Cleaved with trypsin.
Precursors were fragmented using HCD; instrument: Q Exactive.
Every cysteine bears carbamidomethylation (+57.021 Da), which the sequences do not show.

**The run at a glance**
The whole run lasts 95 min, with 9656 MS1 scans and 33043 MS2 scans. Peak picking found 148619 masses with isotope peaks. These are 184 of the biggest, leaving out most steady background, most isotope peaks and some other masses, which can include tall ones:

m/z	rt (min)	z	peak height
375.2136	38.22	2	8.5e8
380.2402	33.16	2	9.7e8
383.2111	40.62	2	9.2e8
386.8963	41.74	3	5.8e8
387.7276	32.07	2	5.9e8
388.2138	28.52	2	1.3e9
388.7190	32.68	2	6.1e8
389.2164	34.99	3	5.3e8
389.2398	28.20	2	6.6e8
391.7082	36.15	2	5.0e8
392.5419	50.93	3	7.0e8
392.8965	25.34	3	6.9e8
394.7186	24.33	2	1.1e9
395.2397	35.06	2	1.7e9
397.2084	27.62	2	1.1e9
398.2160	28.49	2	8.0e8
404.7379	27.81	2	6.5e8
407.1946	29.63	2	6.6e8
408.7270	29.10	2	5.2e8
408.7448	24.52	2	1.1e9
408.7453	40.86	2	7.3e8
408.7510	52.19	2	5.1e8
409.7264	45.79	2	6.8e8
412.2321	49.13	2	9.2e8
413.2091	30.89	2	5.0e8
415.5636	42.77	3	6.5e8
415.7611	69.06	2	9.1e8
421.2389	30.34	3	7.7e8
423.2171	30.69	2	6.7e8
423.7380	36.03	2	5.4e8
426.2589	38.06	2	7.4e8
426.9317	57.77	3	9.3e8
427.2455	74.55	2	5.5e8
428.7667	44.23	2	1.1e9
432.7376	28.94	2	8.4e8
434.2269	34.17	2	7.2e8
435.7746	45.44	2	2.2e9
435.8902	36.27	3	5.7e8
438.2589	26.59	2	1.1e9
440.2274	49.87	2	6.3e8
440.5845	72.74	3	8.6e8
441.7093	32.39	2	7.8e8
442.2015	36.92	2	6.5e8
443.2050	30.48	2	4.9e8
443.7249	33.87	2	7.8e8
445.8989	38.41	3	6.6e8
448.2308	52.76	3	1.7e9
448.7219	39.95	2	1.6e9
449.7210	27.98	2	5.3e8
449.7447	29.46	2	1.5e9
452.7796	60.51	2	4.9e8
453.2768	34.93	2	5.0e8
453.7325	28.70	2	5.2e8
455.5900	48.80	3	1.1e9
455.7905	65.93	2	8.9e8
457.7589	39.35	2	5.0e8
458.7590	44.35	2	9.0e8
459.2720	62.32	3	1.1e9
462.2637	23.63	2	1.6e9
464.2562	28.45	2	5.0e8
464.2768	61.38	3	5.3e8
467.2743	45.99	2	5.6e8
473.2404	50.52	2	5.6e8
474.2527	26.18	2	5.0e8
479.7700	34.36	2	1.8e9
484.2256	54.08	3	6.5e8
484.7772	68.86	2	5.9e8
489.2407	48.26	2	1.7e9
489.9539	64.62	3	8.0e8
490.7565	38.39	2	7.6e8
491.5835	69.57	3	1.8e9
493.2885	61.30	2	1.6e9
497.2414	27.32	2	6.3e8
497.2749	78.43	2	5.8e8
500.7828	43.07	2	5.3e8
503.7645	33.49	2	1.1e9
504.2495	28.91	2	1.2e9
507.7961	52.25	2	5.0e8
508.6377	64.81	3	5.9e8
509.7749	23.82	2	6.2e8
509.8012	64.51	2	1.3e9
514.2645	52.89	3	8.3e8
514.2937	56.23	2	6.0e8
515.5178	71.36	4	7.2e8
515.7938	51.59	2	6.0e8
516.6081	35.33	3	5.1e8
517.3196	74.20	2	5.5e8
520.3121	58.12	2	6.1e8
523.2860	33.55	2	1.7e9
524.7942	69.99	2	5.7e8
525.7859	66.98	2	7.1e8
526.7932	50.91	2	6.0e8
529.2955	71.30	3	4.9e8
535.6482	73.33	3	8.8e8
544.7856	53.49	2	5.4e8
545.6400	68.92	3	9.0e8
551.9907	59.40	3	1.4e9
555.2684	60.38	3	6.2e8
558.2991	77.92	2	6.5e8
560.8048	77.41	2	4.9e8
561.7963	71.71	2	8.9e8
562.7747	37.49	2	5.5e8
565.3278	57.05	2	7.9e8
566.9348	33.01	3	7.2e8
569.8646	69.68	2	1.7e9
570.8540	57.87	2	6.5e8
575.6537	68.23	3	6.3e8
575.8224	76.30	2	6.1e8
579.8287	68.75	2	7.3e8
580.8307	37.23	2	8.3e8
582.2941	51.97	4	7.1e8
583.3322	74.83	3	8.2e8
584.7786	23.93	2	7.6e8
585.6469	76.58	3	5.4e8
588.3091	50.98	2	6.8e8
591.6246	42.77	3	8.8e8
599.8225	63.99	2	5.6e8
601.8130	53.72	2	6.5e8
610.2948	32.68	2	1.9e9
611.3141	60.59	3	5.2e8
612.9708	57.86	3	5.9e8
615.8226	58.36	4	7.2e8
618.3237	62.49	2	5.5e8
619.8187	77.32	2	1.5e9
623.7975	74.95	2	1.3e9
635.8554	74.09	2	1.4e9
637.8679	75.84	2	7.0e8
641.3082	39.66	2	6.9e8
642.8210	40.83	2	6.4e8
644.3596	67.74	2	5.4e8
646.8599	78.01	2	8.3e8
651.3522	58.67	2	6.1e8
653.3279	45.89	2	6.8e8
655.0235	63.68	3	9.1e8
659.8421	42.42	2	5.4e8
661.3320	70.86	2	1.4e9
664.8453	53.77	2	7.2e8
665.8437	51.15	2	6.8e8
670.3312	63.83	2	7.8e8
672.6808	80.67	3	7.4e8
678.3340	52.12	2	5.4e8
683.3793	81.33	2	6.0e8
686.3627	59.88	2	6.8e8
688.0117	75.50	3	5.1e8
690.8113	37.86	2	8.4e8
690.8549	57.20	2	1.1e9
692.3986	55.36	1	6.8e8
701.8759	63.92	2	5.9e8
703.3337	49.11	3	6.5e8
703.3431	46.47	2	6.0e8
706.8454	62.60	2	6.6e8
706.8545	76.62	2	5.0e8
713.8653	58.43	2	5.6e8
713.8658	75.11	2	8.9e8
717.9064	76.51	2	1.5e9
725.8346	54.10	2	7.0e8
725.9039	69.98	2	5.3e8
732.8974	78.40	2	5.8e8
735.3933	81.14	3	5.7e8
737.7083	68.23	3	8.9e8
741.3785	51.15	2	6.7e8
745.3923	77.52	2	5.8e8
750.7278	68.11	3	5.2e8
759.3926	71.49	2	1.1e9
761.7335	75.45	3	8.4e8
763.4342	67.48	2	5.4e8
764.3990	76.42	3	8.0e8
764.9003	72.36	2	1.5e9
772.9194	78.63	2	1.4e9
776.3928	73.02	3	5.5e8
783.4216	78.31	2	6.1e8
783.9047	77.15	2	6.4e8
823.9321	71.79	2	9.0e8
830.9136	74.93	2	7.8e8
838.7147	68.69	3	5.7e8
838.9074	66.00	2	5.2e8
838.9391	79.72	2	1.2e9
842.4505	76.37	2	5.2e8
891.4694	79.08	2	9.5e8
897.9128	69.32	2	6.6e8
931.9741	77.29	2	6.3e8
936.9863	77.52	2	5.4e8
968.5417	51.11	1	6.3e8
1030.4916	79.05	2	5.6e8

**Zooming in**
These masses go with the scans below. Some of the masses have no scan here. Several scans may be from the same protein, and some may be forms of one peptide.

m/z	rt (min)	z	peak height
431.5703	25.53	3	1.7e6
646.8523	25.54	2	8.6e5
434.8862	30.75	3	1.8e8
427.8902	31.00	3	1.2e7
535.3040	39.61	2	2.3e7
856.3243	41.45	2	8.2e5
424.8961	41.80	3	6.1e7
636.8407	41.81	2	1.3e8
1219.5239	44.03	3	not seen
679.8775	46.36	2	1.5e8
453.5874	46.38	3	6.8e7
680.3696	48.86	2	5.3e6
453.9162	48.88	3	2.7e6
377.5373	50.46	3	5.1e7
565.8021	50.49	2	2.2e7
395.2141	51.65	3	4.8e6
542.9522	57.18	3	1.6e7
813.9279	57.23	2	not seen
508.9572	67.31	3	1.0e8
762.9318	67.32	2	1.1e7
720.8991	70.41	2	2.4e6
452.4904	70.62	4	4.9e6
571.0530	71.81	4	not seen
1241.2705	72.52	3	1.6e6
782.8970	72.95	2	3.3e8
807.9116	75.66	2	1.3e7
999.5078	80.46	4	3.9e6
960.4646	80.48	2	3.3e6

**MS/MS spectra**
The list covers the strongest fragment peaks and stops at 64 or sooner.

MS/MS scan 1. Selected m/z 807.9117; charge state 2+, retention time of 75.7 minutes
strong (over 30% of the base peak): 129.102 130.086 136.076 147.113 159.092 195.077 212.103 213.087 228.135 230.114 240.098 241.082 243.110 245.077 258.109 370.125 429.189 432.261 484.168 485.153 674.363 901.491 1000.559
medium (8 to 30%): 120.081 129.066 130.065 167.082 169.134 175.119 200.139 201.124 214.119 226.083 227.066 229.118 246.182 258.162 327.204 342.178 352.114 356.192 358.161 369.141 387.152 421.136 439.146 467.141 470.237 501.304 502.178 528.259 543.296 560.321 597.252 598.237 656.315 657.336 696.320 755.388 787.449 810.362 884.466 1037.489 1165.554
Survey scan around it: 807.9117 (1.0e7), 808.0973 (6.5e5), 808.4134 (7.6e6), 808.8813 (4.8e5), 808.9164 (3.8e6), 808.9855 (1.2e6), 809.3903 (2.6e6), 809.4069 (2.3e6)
Matches:
  QEEDLVNINQWVK (confidence 0.99)
Peaks accounted for: {"129.102": "y1-H2O", "130.086": "y1-NH3", "147.113": "y1", "159.092": "imm W", "200.139": "internal NI-CO", "201.124": "internal DL-CO", "214.119": "internal VN", "227.066": "internal ED-H2O", "228.135": "internal NI", "229.118": "internal DL", "230.114": "a2", "240.098": "b2-H2O", "241.082": "b2-NH3", "243.110": "internal NQ", "245.077": "internal ED", "246.182": "y2", "258.109": "b2", "327.204": "internal LVN", "342.178": "internal NIN", "356.192": "internal INQ", "358.161": "internal EDL", "369.141": "b3-H2O", "370.125": "b3-NH3", "387.152": "b3", "429.189": "internal NQW", "432.261": "y3", "470.237": "internal NINQ", "484.168": "b4-H2O", "485.153": "b4-NH3", "502.178": "b4", "528.259": "internal NQWV", "543.296": "y4-NH3", "560.321": "y4", "597.252": "b5-H2O", "598.237": "b5-NH3", "657.336": "y5-NH3", "674.363": "y5", "696.320": "b6-H2O", "787.449": "y6", "810.362": "b7-H2O", "884.466": "y7-NH3", "901.491": "y7", "1000.559": "y8", "1037.489": "b9-H2O", "1165.554": "b10-H2O"}

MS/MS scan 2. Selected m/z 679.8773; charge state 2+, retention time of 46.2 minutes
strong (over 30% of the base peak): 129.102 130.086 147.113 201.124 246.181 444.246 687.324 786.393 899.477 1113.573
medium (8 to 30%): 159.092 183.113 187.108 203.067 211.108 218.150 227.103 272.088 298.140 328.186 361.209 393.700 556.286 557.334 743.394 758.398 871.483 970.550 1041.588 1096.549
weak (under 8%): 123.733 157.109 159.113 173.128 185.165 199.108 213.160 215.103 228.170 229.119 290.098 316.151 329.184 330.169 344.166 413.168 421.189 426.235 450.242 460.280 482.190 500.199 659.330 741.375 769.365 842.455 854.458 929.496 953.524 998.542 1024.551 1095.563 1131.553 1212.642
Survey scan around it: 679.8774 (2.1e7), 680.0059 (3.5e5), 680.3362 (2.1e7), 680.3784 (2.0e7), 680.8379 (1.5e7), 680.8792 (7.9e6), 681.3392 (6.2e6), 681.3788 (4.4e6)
Matches:
  RPTSNMVIVDVK (confidence 0.99)
Peaks accounted for: {"129.102": "y1-H2O", "130.086": "y1-NH3", "147.113": "y1", "185.165": "internal VI-CO", "187.108": "internal VD-CO", "199.108": "internal PT", "213.160": "internal VI", "215.103": "internal VD", "228.170": "y2-H2O", "246.181": "y2", "328.186": "internal IVD", "344.166": "b6(2+)", "361.209": "y3", "393.700": "b7(2+)", "450.242": "b8(2+)", "460.280": "y4", "556.286": "b5", "659.330": "a6", "687.324": "b6", "758.398": "a7", "769.365": "b7-NH3", "786.393": "b7", "871.483": "a8", "899.477": "b8", "970.550": "a9", "998.542": "b9", "1095.563": "b10-H2O", "1096.549": "b10-NH3", "1113.573": "b10", "1212.642": "b11"}

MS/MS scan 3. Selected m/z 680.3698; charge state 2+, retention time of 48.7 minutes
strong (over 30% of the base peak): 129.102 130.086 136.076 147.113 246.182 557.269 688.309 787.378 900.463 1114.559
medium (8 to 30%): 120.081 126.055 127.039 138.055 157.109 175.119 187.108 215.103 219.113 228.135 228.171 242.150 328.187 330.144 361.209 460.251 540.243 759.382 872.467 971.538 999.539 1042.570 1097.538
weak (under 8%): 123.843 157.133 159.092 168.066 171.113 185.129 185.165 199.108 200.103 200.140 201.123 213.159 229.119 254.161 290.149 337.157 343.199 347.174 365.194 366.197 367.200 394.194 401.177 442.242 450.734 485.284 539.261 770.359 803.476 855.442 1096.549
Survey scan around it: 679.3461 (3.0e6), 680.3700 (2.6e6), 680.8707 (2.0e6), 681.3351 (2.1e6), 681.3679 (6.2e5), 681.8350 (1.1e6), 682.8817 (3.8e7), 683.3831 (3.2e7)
Compared with scan 2, this peptide measures about 0.99 Da heavier. Shared peaks include scan 2's y1, y2 and y3. Shifted by that mass, divided by the ion's charge: that scan's b5 to 557.269, b6 to 688.309, b7 to 787.378, b7(2+) to 394.194, b8 to 900.463.
Matches:
  RPTSN(deam)MVIVDVK (confidence 0.99)
Peaks accounted for: {"129.102": "y1-H2O", "130.086": "y1-NH3", "147.113": "y1", "171.113": "internal PT-CO", "185.165": "internal VI-CO", "187.108": "internal VD-CO", "199.108": "internal PT", "213.159": "internal VI", "215.103": "internal VD", "228.171": "y2-H2O", "246.182": "y2", "254.161": "b2", "328.187": "internal IVD", "343.199": "y3-H2O", "361.209": "y3", "394.194": "b7(2+)", "442.242": "b4", "450.734": "b8(2+)", "539.261": "b5-H2O", "540.243": "b5-NH3", "557.269": "b5", "688.309": "b6", "759.382": "a7", "770.359": "b7-NH3", "787.378": "b7", "803.476": "y7", "872.467": "a8", "900.463": "b8", "971.538": "a9", "999.539": "b9", "1096.549": "b10-H2O", "1097.538": "b10-NH3", "1114.559": "b10"}

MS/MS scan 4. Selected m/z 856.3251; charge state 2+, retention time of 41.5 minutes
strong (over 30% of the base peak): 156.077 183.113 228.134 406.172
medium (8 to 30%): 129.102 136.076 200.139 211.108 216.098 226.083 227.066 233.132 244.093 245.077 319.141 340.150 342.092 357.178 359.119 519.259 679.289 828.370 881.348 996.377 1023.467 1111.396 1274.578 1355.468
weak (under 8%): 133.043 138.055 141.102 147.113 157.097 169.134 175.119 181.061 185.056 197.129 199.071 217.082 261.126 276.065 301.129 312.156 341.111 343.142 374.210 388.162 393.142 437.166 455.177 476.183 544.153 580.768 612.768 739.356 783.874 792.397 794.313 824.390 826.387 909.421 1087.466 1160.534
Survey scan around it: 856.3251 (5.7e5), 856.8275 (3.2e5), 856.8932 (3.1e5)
Matches:
  LNEDEDDSDCISYH (confidence 0.99)
Peaks accounted for: {"133.043": "imm C(cam)", "136.076": "imm Y", "156.077": "y1", "200.139": "a2", "211.108": "b2-NH3", "216.098": "internal NE-CO", "217.082": "internal ED-CO", "226.083": "internal NE-H2O", "227.066": "internal ED-H2O", "228.134": "b2", "244.093": "internal NE", "245.077": "internal ED", "276.065": "internal DC", "301.129": "y2-H2O", "319.141": "y2", "340.150": "b3-NH3", "341.111": "internal NED-H2O", "357.178": "b3", "359.119": "internal NED", "388.162": "y3-H2O", "406.172": "y3", "455.177": "b4-NH3", "476.183": "internal SDCI", "519.259": "y4", "679.289": "y5", "794.313": "y6", "881.348": "y7", "996.377": "y8", "1111.396": "y9", "1355.468": "y11"}

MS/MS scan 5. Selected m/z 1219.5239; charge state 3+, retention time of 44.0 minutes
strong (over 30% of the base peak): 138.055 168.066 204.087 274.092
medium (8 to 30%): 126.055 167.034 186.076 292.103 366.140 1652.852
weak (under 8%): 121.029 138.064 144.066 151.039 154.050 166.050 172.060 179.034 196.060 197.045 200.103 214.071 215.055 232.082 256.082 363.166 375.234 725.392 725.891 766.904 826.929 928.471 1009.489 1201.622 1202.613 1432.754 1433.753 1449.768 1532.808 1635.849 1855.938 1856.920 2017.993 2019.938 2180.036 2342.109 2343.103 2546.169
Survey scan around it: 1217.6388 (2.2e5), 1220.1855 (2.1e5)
Matches:
  AQYVEKEN(HexNAc4Hex5NeuAc2)LTVR via the M+2 peak (confidence 0.90)
Peaks accounted for: {"138.055": "oxonium HexNAc fragment", "144.066": "oxonium HexNAc fragment", "168.066": "oxonium HexNAc-2H2O", "186.076": "oxonium HexNAc-H2O", "200.103": "b2", "204.087": "oxonium HexNAc", "274.092": "oxonium NeuAc-H2O", "292.103": "oxonium NeuAc", "363.166": "b3", "366.140": "oxonium HexHexNAc", "375.234": "y3", "725.392": "Y0(2+)", "725.891": "Y0(2+) 13C", "826.929": "Y1(2+)", "928.471": "Y2(2+)", "1009.489": "Y3(2+)", "1449.768": "Y0", "1652.852": "Y1", "1855.938": "Y2", "2017.993": "Y3", "2180.036": "Y4", "2342.109": "Y5", "2343.103": "Y5 13C"}

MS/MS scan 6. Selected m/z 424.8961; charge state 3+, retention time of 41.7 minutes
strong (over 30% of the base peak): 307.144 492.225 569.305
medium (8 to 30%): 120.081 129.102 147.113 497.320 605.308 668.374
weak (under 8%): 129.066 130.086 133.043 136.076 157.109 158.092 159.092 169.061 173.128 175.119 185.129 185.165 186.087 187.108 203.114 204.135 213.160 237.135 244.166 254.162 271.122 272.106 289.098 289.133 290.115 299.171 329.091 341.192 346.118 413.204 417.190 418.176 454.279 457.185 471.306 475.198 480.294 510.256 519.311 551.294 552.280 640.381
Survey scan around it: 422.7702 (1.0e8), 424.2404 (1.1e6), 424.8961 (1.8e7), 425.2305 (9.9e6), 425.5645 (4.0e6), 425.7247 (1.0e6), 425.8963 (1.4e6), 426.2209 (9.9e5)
Matches:
  RPSLDVIGQCK (confidence 0.99)
Peaks accounted for: {"129.102": "y1-H2O", "130.086": "y1-NH3", "133.043": "imm C(cam)", "147.113": "y1", "158.092": "internal GQ-CO", "185.165": "internal VI-CO", "186.087": "internal GQ", "213.160": "internal VI", "237.135": "b2-NH3", "254.162": "b2", "289.098": "internal QC", "289.133": "y2-H2O", "290.115": "y2-NH3", "299.171": "internal IGQ", "307.144": "y2", "341.192": "b3", "346.118": "internal GQC", "413.204": "internal PSLD", "417.190": "y3-H2O", "418.176": "y3-NH3", "454.279": "b4", "475.198": "y4-NH3", "492.225": "y4", "551.294": "b5-H2O", "552.280": "b5-NH3", "569.305": "b5", "605.308": "y5", "640.381": "a6", "668.374": "b6"}

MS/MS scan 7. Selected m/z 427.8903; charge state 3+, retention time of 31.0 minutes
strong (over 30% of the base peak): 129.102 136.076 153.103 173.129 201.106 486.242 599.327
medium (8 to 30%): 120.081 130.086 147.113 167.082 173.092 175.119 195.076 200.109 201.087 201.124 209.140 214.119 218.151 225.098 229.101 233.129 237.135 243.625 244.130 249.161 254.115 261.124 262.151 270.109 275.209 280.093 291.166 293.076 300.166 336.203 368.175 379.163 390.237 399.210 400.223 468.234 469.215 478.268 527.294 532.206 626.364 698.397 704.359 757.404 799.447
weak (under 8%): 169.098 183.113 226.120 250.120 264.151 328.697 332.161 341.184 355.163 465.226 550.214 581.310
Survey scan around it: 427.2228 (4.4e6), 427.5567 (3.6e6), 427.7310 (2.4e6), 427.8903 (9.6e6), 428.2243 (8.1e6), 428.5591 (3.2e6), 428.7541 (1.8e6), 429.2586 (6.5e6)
Matches:
  NPDGVTVISHSR (confidence 0.99)
Peaks accounted for: {"175.119": "y1", "195.076": "b2-NH3", "200.109": "y3(2+)", "243.625": "y4(2+)", "262.151": "y2", "270.109": "internal PDG", "300.166": "y5(2+)", "399.210": "y3", "400.223": "y7(2+)", "468.234": "y4-H2O", "469.215": "y4-NH3", "478.268": "y9(2+)", "486.242": "y4", "581.310": "y5-H2O", "599.327": "y5", "698.397": "y6", "799.447": "y7"}

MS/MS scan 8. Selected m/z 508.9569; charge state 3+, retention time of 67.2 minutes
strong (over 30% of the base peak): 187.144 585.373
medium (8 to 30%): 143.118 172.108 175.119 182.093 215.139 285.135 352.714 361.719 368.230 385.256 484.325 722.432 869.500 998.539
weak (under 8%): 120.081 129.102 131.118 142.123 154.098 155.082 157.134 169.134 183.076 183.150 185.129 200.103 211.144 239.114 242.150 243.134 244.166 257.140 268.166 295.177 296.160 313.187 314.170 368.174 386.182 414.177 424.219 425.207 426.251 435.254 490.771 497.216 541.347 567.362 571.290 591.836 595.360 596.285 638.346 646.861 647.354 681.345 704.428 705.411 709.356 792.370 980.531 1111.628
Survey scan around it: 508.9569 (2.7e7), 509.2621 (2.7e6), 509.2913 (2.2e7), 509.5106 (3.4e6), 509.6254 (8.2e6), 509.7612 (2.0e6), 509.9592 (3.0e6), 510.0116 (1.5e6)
Matches:
  TLQALEFHTVPLR (confidence 0.99)
Peaks accounted for: {"120.081": "imm F", "157.134": "internal AL-CO", "172.108": "internal QA-CO", "175.119": "y1", "183.150": "internal PL-CO", "185.129": "internal AL", "187.144": "a2", "200.103": "internal QA", "211.144": "internal PL", "215.139": "b2", "239.114": "internal HT", "242.150": "internal LQ", "243.134": "internal LE", "257.140": "internal FH-CO", "285.135": "internal FH", "296.160": "internal ALE-H2O", "313.187": "internal LQA", "314.170": "internal ALE", "352.714": "y6-H2O(2+)", "361.719": "y6(2+)", "368.174": "internal FHT-H2O", "368.230": "y3-NH3", "385.256": "y3", "386.182": "internal FHT", "414.177": "internal EFH", "426.251": "y7-H2O(2+)", "435.254": "y7(2+)", "484.325": "y4", "490.771": "y8-H2O(2+)", "567.362": "y5-H2O", "585.373": "y5", "591.836": "y10(2+)", "638.346": "b6-H2O", "646.861": "y11-H2O(2+)", "647.354": "y11-NH3(2+)", "704.428": "y6-H2O", "705.411": "y6-NH3", "722.432": "y6", "869.500": "y7", "980.531": "y8-H2O", "998.539": "y8", "1111.628": "y9"}

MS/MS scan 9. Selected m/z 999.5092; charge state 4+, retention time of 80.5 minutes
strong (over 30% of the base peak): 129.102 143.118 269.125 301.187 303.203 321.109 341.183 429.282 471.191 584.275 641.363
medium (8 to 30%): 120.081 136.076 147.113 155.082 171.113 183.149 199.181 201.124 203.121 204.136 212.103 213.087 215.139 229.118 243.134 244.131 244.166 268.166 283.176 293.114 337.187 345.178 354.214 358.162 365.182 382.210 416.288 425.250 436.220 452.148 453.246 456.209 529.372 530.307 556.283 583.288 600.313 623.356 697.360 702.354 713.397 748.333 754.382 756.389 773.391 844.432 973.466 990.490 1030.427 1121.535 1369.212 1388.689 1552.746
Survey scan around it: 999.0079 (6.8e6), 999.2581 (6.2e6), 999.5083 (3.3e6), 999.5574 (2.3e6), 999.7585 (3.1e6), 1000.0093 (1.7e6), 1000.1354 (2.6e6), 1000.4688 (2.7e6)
Matches:
  GIDNGSEDLEILP(ox)NGLAFISAGLKYPGIMSFDPDKPGK via the M+3 peak (confidence 0.40)
  GIDNGSEDLEILPNGLAFISAGLKYP(ox)GIMSFDPDKPGK via the M+3 peak (confidence 0.20)
  GIDNGSEDLEILPNGLAFISAGLKYPGIM(ox)SFDPDKPGK via the M+3 peak (confidence 0.15)
  GIDNGSEDLEILPN(deam)GLAFISAGLKYPGIM(ox)SFDPDKPGK via the M+2 peak (confidence 0.10)
Peaks accounted for, assuming the first: {"120.081": "imm F", "129.102": "y1-H2O", "136.076": "imm Y", "143.118": "a2", "147.113": "y1", "171.113": "b2", "204.136": "y2", "268.166": "internal PGI", "283.176": "y3-H2O", "301.187": "y3", "341.183": "internal LP(ox)N", "358.162": "internal EDL", "429.282": "y4", "456.209": "internal DPDK", "623.356": "y6-H2O", "641.363": "y6", "756.389": "y7", "973.466": "y9-NH3", "990.490": "y9", "1030.427": "b10", "1121.535": "y10", "1388.689": "y13"}

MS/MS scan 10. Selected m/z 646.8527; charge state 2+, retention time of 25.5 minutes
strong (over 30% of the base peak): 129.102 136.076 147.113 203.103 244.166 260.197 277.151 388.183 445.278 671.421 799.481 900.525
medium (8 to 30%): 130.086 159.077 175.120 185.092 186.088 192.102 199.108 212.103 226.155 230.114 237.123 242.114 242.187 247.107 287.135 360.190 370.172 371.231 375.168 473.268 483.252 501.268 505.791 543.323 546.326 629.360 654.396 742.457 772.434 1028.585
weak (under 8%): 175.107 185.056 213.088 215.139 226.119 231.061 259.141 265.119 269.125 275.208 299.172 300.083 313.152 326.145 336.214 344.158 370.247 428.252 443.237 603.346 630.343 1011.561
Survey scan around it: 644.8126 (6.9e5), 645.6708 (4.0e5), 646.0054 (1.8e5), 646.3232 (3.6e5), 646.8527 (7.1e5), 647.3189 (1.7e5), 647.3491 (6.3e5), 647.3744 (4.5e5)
Matches:
  YTQTGAPTGIRK (confidence 0.98)
Peaks accounted for: {"129.102": "y1-H2O", "130.086": "y1-NH3", "136.076": "imm Y", "147.113": "y1", "212.103": "internal TGA-H2O", "226.119": "internal GAP", "230.114": "internal TGA", "237.123": "a2", "247.107": "b2-H2O", "265.119": "b2", "269.125": "internal QTG-H2O", "287.135": "internal QTG", "336.214": "y6(2+)", "375.168": "b3-H2O", "388.183": "internal TQTG", "505.791": "y10-H2O(2+)", "654.396": "y6-NH3", "671.421": "y6", "742.457": "y7", "799.481": "y8", "900.525": "y9", "1011.561": "y10-NH3", "1028.585": "y10"}

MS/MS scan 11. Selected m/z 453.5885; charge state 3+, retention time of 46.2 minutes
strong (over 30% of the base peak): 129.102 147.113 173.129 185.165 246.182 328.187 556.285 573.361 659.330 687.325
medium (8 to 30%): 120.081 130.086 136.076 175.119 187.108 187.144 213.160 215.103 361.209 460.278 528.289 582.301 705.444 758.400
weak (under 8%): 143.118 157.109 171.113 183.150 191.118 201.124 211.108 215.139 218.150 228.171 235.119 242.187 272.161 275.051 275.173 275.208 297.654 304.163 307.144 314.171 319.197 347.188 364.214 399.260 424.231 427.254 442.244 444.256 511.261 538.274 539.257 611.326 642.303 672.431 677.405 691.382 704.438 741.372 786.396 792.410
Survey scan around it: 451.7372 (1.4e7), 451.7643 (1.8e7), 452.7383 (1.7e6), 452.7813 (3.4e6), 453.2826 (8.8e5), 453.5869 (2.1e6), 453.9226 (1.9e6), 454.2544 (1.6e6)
Same neutral mass as scan 2, in a different charge state and at about the same time. The peaks in common include scan 2's b5, b6, b7, y1, y2, y3 and y4.
Matches:
  RPTSNMVIVDVK (confidence 0.99)
Peaks accounted for: {"129.102": "y1-H2O", "130.086": "y1-NH3", "147.113": "y1", "228.171": "y2-H2O", "246.182": "y2", "314.171": "internal VDV", "328.187": "internal IVD", "361.209": "y3", "424.231": "b4-H2O", "427.254": "internal VIVD", "442.244": "b4", "460.278": "y4", "528.289": "a5", "538.274": "b5-H2O", "539.257": "b5-NH3", "556.285": "b5", "573.361": "y5", "659.330": "a6", "672.431": "y6", "687.325": "b6", "758.400": "a7", "786.396": "b7"}

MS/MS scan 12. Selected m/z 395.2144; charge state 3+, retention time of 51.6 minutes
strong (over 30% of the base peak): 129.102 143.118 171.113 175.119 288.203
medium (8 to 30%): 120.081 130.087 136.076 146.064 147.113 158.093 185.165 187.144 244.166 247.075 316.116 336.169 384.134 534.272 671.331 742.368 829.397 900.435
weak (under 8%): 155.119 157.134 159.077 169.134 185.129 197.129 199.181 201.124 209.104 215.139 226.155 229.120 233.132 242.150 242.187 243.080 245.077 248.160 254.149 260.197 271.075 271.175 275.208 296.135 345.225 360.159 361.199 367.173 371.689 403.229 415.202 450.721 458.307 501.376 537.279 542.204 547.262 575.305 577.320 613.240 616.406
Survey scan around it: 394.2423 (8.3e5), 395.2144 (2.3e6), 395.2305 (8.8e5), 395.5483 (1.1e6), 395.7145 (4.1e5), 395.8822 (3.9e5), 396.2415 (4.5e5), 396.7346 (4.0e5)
Matches:
  LGIASAHMDLR (confidence 0.99)
Peaks accounted for: {"143.118": "a2", "157.134": "internal IA-CO", "158.093": "y1-NH3", "159.077": "internal AS", "171.113": "b2", "175.119": "y1", "185.129": "internal IA", "201.124": "internal DL-CO", "209.104": "internal AH", "229.120": "internal DL", "242.150": "internal GIA", "247.075": "internal MD", "271.175": "y2-NH3", "288.203": "y2", "296.135": "internal SAH", "336.169": "y5(2+)", "360.159": "internal MDL", "367.173": "internal ASAH", "371.689": "y6(2+)", "384.134": "internal HMD", "403.229": "y3", "415.202": "y7(2+)", "450.721": "y8(2+)", "534.272": "y4", "671.331": "y5", "742.368": "y6", "829.397": "y7", "900.435": "y8"}

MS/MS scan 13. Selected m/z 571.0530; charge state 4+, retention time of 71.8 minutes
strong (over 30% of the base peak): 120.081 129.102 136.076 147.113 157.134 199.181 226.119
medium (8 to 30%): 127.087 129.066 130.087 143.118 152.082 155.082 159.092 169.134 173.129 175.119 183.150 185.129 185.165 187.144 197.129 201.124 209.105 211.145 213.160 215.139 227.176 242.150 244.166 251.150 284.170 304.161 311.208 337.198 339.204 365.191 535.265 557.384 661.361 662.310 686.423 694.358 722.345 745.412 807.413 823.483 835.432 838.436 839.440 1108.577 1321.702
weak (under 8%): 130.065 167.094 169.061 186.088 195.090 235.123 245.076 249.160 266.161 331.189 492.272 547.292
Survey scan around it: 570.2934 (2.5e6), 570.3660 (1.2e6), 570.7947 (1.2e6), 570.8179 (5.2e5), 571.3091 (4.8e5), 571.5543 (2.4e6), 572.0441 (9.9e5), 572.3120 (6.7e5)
Matches: none found

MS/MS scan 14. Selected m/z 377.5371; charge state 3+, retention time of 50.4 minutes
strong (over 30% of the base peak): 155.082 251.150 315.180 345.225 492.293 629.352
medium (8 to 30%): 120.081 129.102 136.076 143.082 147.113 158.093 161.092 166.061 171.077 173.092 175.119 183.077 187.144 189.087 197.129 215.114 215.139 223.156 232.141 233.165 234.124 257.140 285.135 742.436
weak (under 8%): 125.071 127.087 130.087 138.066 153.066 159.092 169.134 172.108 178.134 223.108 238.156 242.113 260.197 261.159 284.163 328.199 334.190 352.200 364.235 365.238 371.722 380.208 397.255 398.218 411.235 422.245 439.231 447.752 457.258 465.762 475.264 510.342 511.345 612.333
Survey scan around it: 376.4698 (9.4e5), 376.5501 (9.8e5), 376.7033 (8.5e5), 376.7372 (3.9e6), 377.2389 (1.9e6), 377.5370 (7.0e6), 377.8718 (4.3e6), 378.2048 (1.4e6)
Matches:
  EASTLHFLGR (confidence 0.99)
Peaks accounted for: {"120.081": "imm F", "158.093": "y1-NH3", "161.092": "internal ST-CO", "171.077": "internal ST-H2O", "173.092": "a2", "175.119": "y1", "183.077": "b2-H2O", "187.144": "internal TL-CO", "189.087": "internal ST", "197.129": "internal TL-H2O", "215.114": "y2-NH3", "215.139": "internal TL", "223.156": "internal LH-CO", "232.141": "y2", "233.165": "internal FL-CO", "251.150": "internal LH", "257.140": "internal HF-CO", "261.159": "internal FL", "285.135": "internal HF", "315.180": "y5(2+)", "328.199": "y3-NH3", "334.190": "internal TLH-H2O", "345.225": "y3", "352.200": "internal TLH", "371.722": "y6(2+)", "398.218": "internal LHF", "422.245": "y7(2+)", "439.231": "internal STLH", "465.762": "y8(2+)", "475.264": "y4-NH3", "492.293": "y4", "629.352": "y5", "742.436": "y6"}

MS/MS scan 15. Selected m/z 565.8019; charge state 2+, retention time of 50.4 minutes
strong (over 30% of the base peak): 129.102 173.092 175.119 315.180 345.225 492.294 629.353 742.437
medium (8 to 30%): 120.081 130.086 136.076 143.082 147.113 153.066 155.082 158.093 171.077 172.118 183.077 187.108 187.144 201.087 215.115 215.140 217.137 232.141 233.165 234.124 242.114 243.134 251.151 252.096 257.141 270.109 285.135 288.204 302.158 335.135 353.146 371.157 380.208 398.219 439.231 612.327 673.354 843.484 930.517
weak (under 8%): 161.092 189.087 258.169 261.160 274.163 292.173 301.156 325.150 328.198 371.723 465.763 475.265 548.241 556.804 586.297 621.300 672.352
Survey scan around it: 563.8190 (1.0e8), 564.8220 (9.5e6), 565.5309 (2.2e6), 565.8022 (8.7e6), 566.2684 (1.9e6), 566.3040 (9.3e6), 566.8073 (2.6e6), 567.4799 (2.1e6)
Same neutral mass as scan 14, in a different charge state and at about the same time. Recurring here: that scan's y2, y3, y4, y5, y5(2+), y6, y6(2+) and y8(2+).
Matches:
  EASTLHFLGR (confidence 0.99)
Peaks accounted for: {"120.081": "imm F", "158.093": "y1-NH3", "161.092": "internal ST-CO", "171.077": "internal ST-H2O", "173.092": "a2", "175.119": "y1", "183.077": "b2-H2O", "187.144": "internal TL-CO", "189.087": "internal ST", "201.087": "b2", "215.115": "y2-NH3", "215.140": "internal TL", "232.141": "y2", "233.165": "internal FL-CO", "251.151": "internal LH", "257.141": "internal HF-CO", "261.160": "internal FL", "270.109": "b3-H2O", "285.135": "internal HF", "315.180": "y5(2+)", "328.198": "y3-NH3", "345.225": "y3", "371.157": "b4-H2O", "371.723": "y6(2+)", "398.219": "internal LHF", "439.231": "internal STLH", "465.763": "y8(2+)", "475.265": "y4-NH3", "492.294": "y4", "612.327": "y5-NH3", "621.300": "b6-H2O", "629.353": "y5", "742.437": "y6", "843.484": "y7", "930.517": "y8"}

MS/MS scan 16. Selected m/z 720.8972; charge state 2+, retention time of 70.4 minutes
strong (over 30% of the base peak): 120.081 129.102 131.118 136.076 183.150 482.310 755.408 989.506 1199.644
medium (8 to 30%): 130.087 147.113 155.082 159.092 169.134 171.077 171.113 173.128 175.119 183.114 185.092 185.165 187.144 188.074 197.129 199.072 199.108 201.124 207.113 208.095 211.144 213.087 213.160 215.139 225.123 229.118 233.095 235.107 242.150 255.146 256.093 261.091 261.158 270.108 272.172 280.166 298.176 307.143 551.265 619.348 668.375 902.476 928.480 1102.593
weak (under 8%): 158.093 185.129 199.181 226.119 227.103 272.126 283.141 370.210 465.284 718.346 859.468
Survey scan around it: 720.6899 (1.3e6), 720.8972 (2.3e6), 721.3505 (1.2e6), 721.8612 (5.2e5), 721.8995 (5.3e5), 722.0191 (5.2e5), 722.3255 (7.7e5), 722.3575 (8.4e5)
Matches:
  IQPLSFSGEPLPR (confidence 0.99)
Peaks accounted for: {"120.081": "imm F", "158.093": "y1-NH3", "175.119": "y1", "225.123": "b2-NH3", "242.150": "b2", "255.146": "y2-NH3", "272.172": "y2", "280.166": "internal PLS-H2O", "298.176": "internal PLS", "465.284": "y4-NH3", "482.310": "y4", "668.375": "y6", "755.408": "y7", "902.476": "y8", "989.506": "y9", "1102.593": "y10", "1199.644": "y11"}

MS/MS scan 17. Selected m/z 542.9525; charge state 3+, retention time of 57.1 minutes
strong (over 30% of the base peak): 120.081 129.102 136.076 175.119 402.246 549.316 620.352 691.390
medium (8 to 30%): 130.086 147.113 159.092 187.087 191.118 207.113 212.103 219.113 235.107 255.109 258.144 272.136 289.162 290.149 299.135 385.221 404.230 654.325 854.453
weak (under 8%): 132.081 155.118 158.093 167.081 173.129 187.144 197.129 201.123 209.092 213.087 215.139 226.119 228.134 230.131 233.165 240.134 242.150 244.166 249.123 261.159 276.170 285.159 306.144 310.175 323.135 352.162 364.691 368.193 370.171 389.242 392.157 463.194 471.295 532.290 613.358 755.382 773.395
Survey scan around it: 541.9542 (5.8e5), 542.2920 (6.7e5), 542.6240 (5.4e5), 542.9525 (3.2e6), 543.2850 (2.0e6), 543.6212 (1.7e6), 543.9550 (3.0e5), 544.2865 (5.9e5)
Matches:
  FKQPNSAYAAFLNR (confidence 0.99)
Peaks accounted for: {"120.081": "imm F", "136.076": "imm Y", "158.093": "y1-NH3", "175.119": "y1", "191.118": "internal AF-CO", "207.113": "internal AY-CO", "212.103": "internal PN", "219.113": "internal AF", "226.119": "internal QP", "228.134": "internal LN", "233.165": "internal FL-CO", "235.107": "internal AY", "261.159": "internal FL", "272.136": "y2-NH3", "276.170": "b2", "289.162": "y2", "290.149": "internal AAF", "299.135": "internal PNS", "306.144": "internal AYA", "370.171": "internal PNSA", "385.221": "y3-NH3", "402.246": "y3", "404.230": "b3", "532.290": "y4-NH3", "549.316": "y4", "620.352": "y5", "691.390": "y6", "755.382": "b7-H2O", "773.395": "b7", "854.453": "y7"}

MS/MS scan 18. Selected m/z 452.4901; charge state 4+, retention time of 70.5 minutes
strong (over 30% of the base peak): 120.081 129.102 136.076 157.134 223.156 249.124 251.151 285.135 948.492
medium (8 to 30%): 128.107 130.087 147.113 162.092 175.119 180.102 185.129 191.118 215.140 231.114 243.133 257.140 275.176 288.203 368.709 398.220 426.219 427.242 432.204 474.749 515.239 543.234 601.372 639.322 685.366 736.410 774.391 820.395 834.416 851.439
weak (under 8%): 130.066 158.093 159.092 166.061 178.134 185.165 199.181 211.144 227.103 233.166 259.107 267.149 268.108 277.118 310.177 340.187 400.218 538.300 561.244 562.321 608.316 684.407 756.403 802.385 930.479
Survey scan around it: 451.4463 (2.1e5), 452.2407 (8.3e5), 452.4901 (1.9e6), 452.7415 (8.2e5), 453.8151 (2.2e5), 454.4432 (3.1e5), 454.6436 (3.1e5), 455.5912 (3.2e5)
Matches:
  ALEFFHLPDGRVNYK via the M+1 peak (confidence 0.99)
Peaks accounted for: {"120.081": "imm F", "129.102": "y1-H2O", "130.087": "y1-NH3", "136.076": "imm Y", "147.113": "y1", "157.134": "a2", "185.129": "b2", "211.144": "internal LP", "215.140": "internal LE-CO", "223.156": "internal HL-CO", "243.133": "internal LE", "249.124": "internal EF-CO", "251.151": "internal HL", "257.140": "internal FH-CO", "259.107": "internal EF-H2O", "277.118": "internal EF", "285.135": "internal FH", "310.177": "y2", "368.709": "y6(2+)", "398.220": "internal FHL", "400.218": "y10(3+)", "426.219": "y7(2+)", "427.242": "internal GRVN", "432.204": "internal FFH", "474.749": "y8(2+)", "561.244": "internal EFFH", "639.322": "internal PDGRVN", "736.410": "y6", "834.416": "y7-NH3", "851.439": "y7", "930.479": "y8-H2O", "948.492": "y8"}

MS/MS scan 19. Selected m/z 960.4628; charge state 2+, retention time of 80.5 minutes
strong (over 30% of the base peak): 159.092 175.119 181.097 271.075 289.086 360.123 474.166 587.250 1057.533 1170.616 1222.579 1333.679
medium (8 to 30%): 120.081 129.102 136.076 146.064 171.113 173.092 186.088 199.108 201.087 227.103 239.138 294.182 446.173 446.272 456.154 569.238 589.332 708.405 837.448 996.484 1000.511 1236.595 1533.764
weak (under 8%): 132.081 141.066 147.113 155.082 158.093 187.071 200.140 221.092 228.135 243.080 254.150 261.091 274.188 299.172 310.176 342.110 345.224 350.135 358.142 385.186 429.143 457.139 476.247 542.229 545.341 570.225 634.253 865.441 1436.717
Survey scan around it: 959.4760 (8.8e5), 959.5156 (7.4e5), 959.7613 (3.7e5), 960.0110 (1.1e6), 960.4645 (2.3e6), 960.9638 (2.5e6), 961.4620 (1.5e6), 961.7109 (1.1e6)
Matches:
  (ac)-MDANLYLGYEYVTAVR (confidence 0.60)
Peaks accounted for: {"136.076": "imm Y", "146.064": "a1", "155.082": "internal TA-H2O", "158.093": "y1-NH3", "171.113": "internal LG", "173.092": "internal TA", "175.119": "y1", "186.088": "internal AN", "187.071": "internal DA", "200.140": "internal NL-CO", "221.092": "internal GY", "228.135": "internal NL", "261.091": "a2", "271.075": "b2-H2O", "274.188": "y2", "289.086": "b2", "299.172": "internal ANL", "342.110": "b3-H2O", "345.224": "y3", "350.135": "internal GYE", "360.123": "b3", "446.173": "a4", "446.272": "y4", "456.154": "b4-H2O", "457.139": "b4-NH3", "474.166": "b4", "545.341": "y5", "569.238": "b5-H2O", "570.225": "b5-NH3", "587.250": "b5", "708.405": "y6", "837.448": "y7", "1000.511": "y8", "1057.533": "y9", "1170.616": "y10", "1333.679": "y11"}

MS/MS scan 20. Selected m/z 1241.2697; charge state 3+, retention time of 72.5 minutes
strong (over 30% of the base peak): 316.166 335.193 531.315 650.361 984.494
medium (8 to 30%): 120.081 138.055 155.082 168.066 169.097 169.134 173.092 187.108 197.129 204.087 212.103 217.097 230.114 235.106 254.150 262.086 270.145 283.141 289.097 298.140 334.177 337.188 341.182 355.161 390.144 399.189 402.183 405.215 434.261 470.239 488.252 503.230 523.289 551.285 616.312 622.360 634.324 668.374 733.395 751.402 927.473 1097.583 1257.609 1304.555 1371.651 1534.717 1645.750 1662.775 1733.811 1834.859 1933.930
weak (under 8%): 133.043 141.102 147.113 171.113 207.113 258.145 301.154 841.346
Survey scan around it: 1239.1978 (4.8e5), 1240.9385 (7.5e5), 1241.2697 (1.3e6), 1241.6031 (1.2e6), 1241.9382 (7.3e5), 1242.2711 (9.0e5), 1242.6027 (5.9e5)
Matches:
  FSVATQTCQITPAEGPVVTAQYNCLGCVHPVSTK via the M+1 peak (confidence 0.98)
Peaks accounted for: {"120.081": "imm F", "133.043": "imm C(cam)", "141.102": "internal PA-CO", "147.113": "y1", "155.082": "internal GP", "169.097": "internal PA", "169.134": "internal PV-CO", "171.113": "internal VA", "173.092": "internal AT", "187.108": "internal SV", "197.129": "internal PV", "207.113": "a2", "212.103": "internal TQ-H2O", "217.097": "b2-H2O", "230.114": "internal TQ", "235.106": "b2", "254.150": "internal GPV", "258.145": "internal SVA", "262.086": "internal TC", "270.145": "internal TPA", "289.097": "internal CQ", "298.140": "internal PAE", "316.166": "b3-H2O", "334.177": "b3", "335.193": "y3", "355.161": "internal PAEG", "390.144": "internal QTC", "399.189": "internal TPAE", "402.183": "internal CQI", "405.215": "b4", "434.261": "y4", "488.252": "b5-H2O", "503.230": "internal TCQI", "531.315": "y5", "551.285": "internal PAEGPV", "616.312": "b6-H2O", "634.324": "b6", "650.361": "y6-H2O", "668.374": "y6", "927.473": "y8", "984.494": "y9", "1097.583": "y10", "1257.609": "y11", "1371.651": "y12", "1534.717": "b14", "1645.750": "y14-NH3", "1662.775": "y14", "1733.811": "y15", "1834.859": "y16", "1933.930": "y17"}

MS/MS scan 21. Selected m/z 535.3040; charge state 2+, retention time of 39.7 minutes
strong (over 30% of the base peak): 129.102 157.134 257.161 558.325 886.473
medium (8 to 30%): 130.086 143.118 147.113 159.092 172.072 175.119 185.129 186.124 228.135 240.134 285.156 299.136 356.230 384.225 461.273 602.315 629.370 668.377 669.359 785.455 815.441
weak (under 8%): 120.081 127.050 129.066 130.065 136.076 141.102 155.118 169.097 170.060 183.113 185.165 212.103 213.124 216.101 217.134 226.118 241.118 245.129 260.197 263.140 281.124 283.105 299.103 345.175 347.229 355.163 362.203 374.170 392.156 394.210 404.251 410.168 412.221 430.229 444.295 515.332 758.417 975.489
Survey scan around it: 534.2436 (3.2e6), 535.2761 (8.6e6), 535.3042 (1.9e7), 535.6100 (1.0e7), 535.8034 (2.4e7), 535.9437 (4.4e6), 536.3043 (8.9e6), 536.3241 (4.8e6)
Matches:
  GGGLVQPGGSLK (confidence 0.99)
Peaks accounted for: {"129.102": "y1-H2O", "130.086": "y1-NH3", "147.113": "y1", "172.072": "b3", "212.103": "internal PGG", "228.135": "internal GGL", "257.161": "a4", "260.197": "y2", "285.156": "b4", "299.136": "internal PGGS", "347.229": "y3", "356.230": "a5", "384.225": "b5", "404.251": "y4", "412.221": "internal PGGSL", "461.273": "y5", "558.325": "y6", "668.377": "y7-H2O", "669.359": "y7-NH3", "785.455": "y8"}

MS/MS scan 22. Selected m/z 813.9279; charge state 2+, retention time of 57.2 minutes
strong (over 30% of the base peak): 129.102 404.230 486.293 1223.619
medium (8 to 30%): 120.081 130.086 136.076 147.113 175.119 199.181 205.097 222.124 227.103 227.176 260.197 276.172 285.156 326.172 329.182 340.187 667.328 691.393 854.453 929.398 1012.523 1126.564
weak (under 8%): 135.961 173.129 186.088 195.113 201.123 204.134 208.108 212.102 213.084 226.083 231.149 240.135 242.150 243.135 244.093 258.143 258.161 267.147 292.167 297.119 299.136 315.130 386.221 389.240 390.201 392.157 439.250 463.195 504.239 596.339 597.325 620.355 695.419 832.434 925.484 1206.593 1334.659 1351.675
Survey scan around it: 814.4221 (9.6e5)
The same neutral mass as scan 17, at another charge and at about the same time. Recurring here: scan 17's b2, b3, y1, y5, y6 and y7.
Matches:
  FKQPNSAYAAFLNR (confidence 0.99)
Peaks accounted for: {"120.081": "imm F", "136.076": "imm Y", "175.119": "y1", "212.102": "internal PN", "258.161": "b2-H2O", "276.172": "b2", "299.136": "internal PNS", "386.221": "b3-H2O", "404.230": "b3", "620.355": "y5", "667.328": "y12-H2O(2+)", "691.393": "y6", "854.453": "y7", "925.484": "y8", "1012.523": "y9", "1126.564": "y10", "1206.593": "y11-NH3", "1223.619": "y11", "1334.659": "y12-NH3", "1351.675": "y12"}

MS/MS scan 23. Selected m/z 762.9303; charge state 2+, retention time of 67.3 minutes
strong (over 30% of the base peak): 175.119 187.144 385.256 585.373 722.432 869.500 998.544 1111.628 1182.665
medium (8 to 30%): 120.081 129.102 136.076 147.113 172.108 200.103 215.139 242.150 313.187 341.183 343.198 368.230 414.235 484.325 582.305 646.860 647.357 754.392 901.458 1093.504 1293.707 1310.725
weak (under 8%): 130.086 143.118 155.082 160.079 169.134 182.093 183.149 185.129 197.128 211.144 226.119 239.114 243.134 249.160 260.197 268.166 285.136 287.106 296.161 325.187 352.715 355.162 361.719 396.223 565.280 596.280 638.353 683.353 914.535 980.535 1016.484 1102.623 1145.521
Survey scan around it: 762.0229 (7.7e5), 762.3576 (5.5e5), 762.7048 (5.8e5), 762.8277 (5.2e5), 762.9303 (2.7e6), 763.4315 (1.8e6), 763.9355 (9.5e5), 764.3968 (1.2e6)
The same neutral mass as scan 8, in a different charge state and at about the same time. Shared peaks include scan 8's y3, y4, y5, y6, y6(2+), y7, y8 and y9.
Matches:
  TLQALEFHTVPLR (confidence 0.99)
Peaks accounted for: {"120.081": "imm F", "172.108": "internal QA-CO", "175.119": "y1", "183.149": "internal PL-CO", "185.129": "internal AL", "187.144": "a2", "197.128": "b2-H2O", "200.103": "internal QA", "211.144": "internal PL", "215.139": "b2", "239.114": "internal HT", "242.150": "internal LQ", "243.134": "internal LE", "285.136": "internal FH", "313.187": "internal LQA", "325.187": "b3-H2O", "343.198": "b3", "352.715": "y6-H2O(2+)", "361.719": "y6(2+)", "368.230": "y3-NH3", "385.256": "y3", "396.223": "b4-H2O", "414.235": "b4", "484.325": "y4", "585.373": "y5", "638.353": "b6-H2O", "646.860": "y11-H2O(2+)", "647.357": "y11-NH3(2+)", "722.432": "y6", "869.500": "y7", "980.535": "y8-H2O", "998.544": "y8", "1111.628": "y9", "1182.665": "y10", "1293.707": "y11-NH3", "1310.725": "y11"}

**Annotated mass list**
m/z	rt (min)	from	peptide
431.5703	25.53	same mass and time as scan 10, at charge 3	YTQTGAPTGIRK
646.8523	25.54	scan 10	YTQTGAPTGIRK
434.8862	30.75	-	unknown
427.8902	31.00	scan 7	NPDGVTVISHSR
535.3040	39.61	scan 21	GGGLVQPGGSLK
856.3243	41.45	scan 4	LNEDEDDSDCISYH
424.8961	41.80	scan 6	RPSLDVIGQCK
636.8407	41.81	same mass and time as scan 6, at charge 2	RPSLDVIGQCK
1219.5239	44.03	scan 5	AQYVEKEN(HexNAc4Hex5NeuAc2)LTVR via the M+2 peak
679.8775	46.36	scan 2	RPTSNMVIVDVK
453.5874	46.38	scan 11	RPTSNMVIVDVK
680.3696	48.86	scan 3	RPTSN(deam)MVIVDVK
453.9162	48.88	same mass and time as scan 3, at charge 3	RPTSN(deam)MVIVDVK
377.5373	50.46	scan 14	EASTLHFLGR
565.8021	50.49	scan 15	EASTLHFLGR
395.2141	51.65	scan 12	LGIASAHMDLR
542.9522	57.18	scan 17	FKQPNSAYAAFLNR
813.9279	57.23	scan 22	FKQPNSAYAAFLNR
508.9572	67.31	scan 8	TLQALEFHTVPLR
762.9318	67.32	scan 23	TLQALEFHTVPLR
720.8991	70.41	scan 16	IQPLSFSGEPLPR
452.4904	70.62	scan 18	ALEFFHLPDGRVNYK via the M+1 peak
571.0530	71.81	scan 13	unknown
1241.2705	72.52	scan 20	FSVATQTCQITPAEGPVVTAQYNCLGCVHPVSTK via the M+1 peak
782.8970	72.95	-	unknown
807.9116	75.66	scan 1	QEEDLVNINQWVK
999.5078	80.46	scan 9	GIDNGSEDLEILP(ox)NGLAFISAGLKYPGIMSFDPDKPGK via the M+3 peak (modification uncertain)
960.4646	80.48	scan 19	(ac)-MDANLYLGYEYVTAVR (uncertain)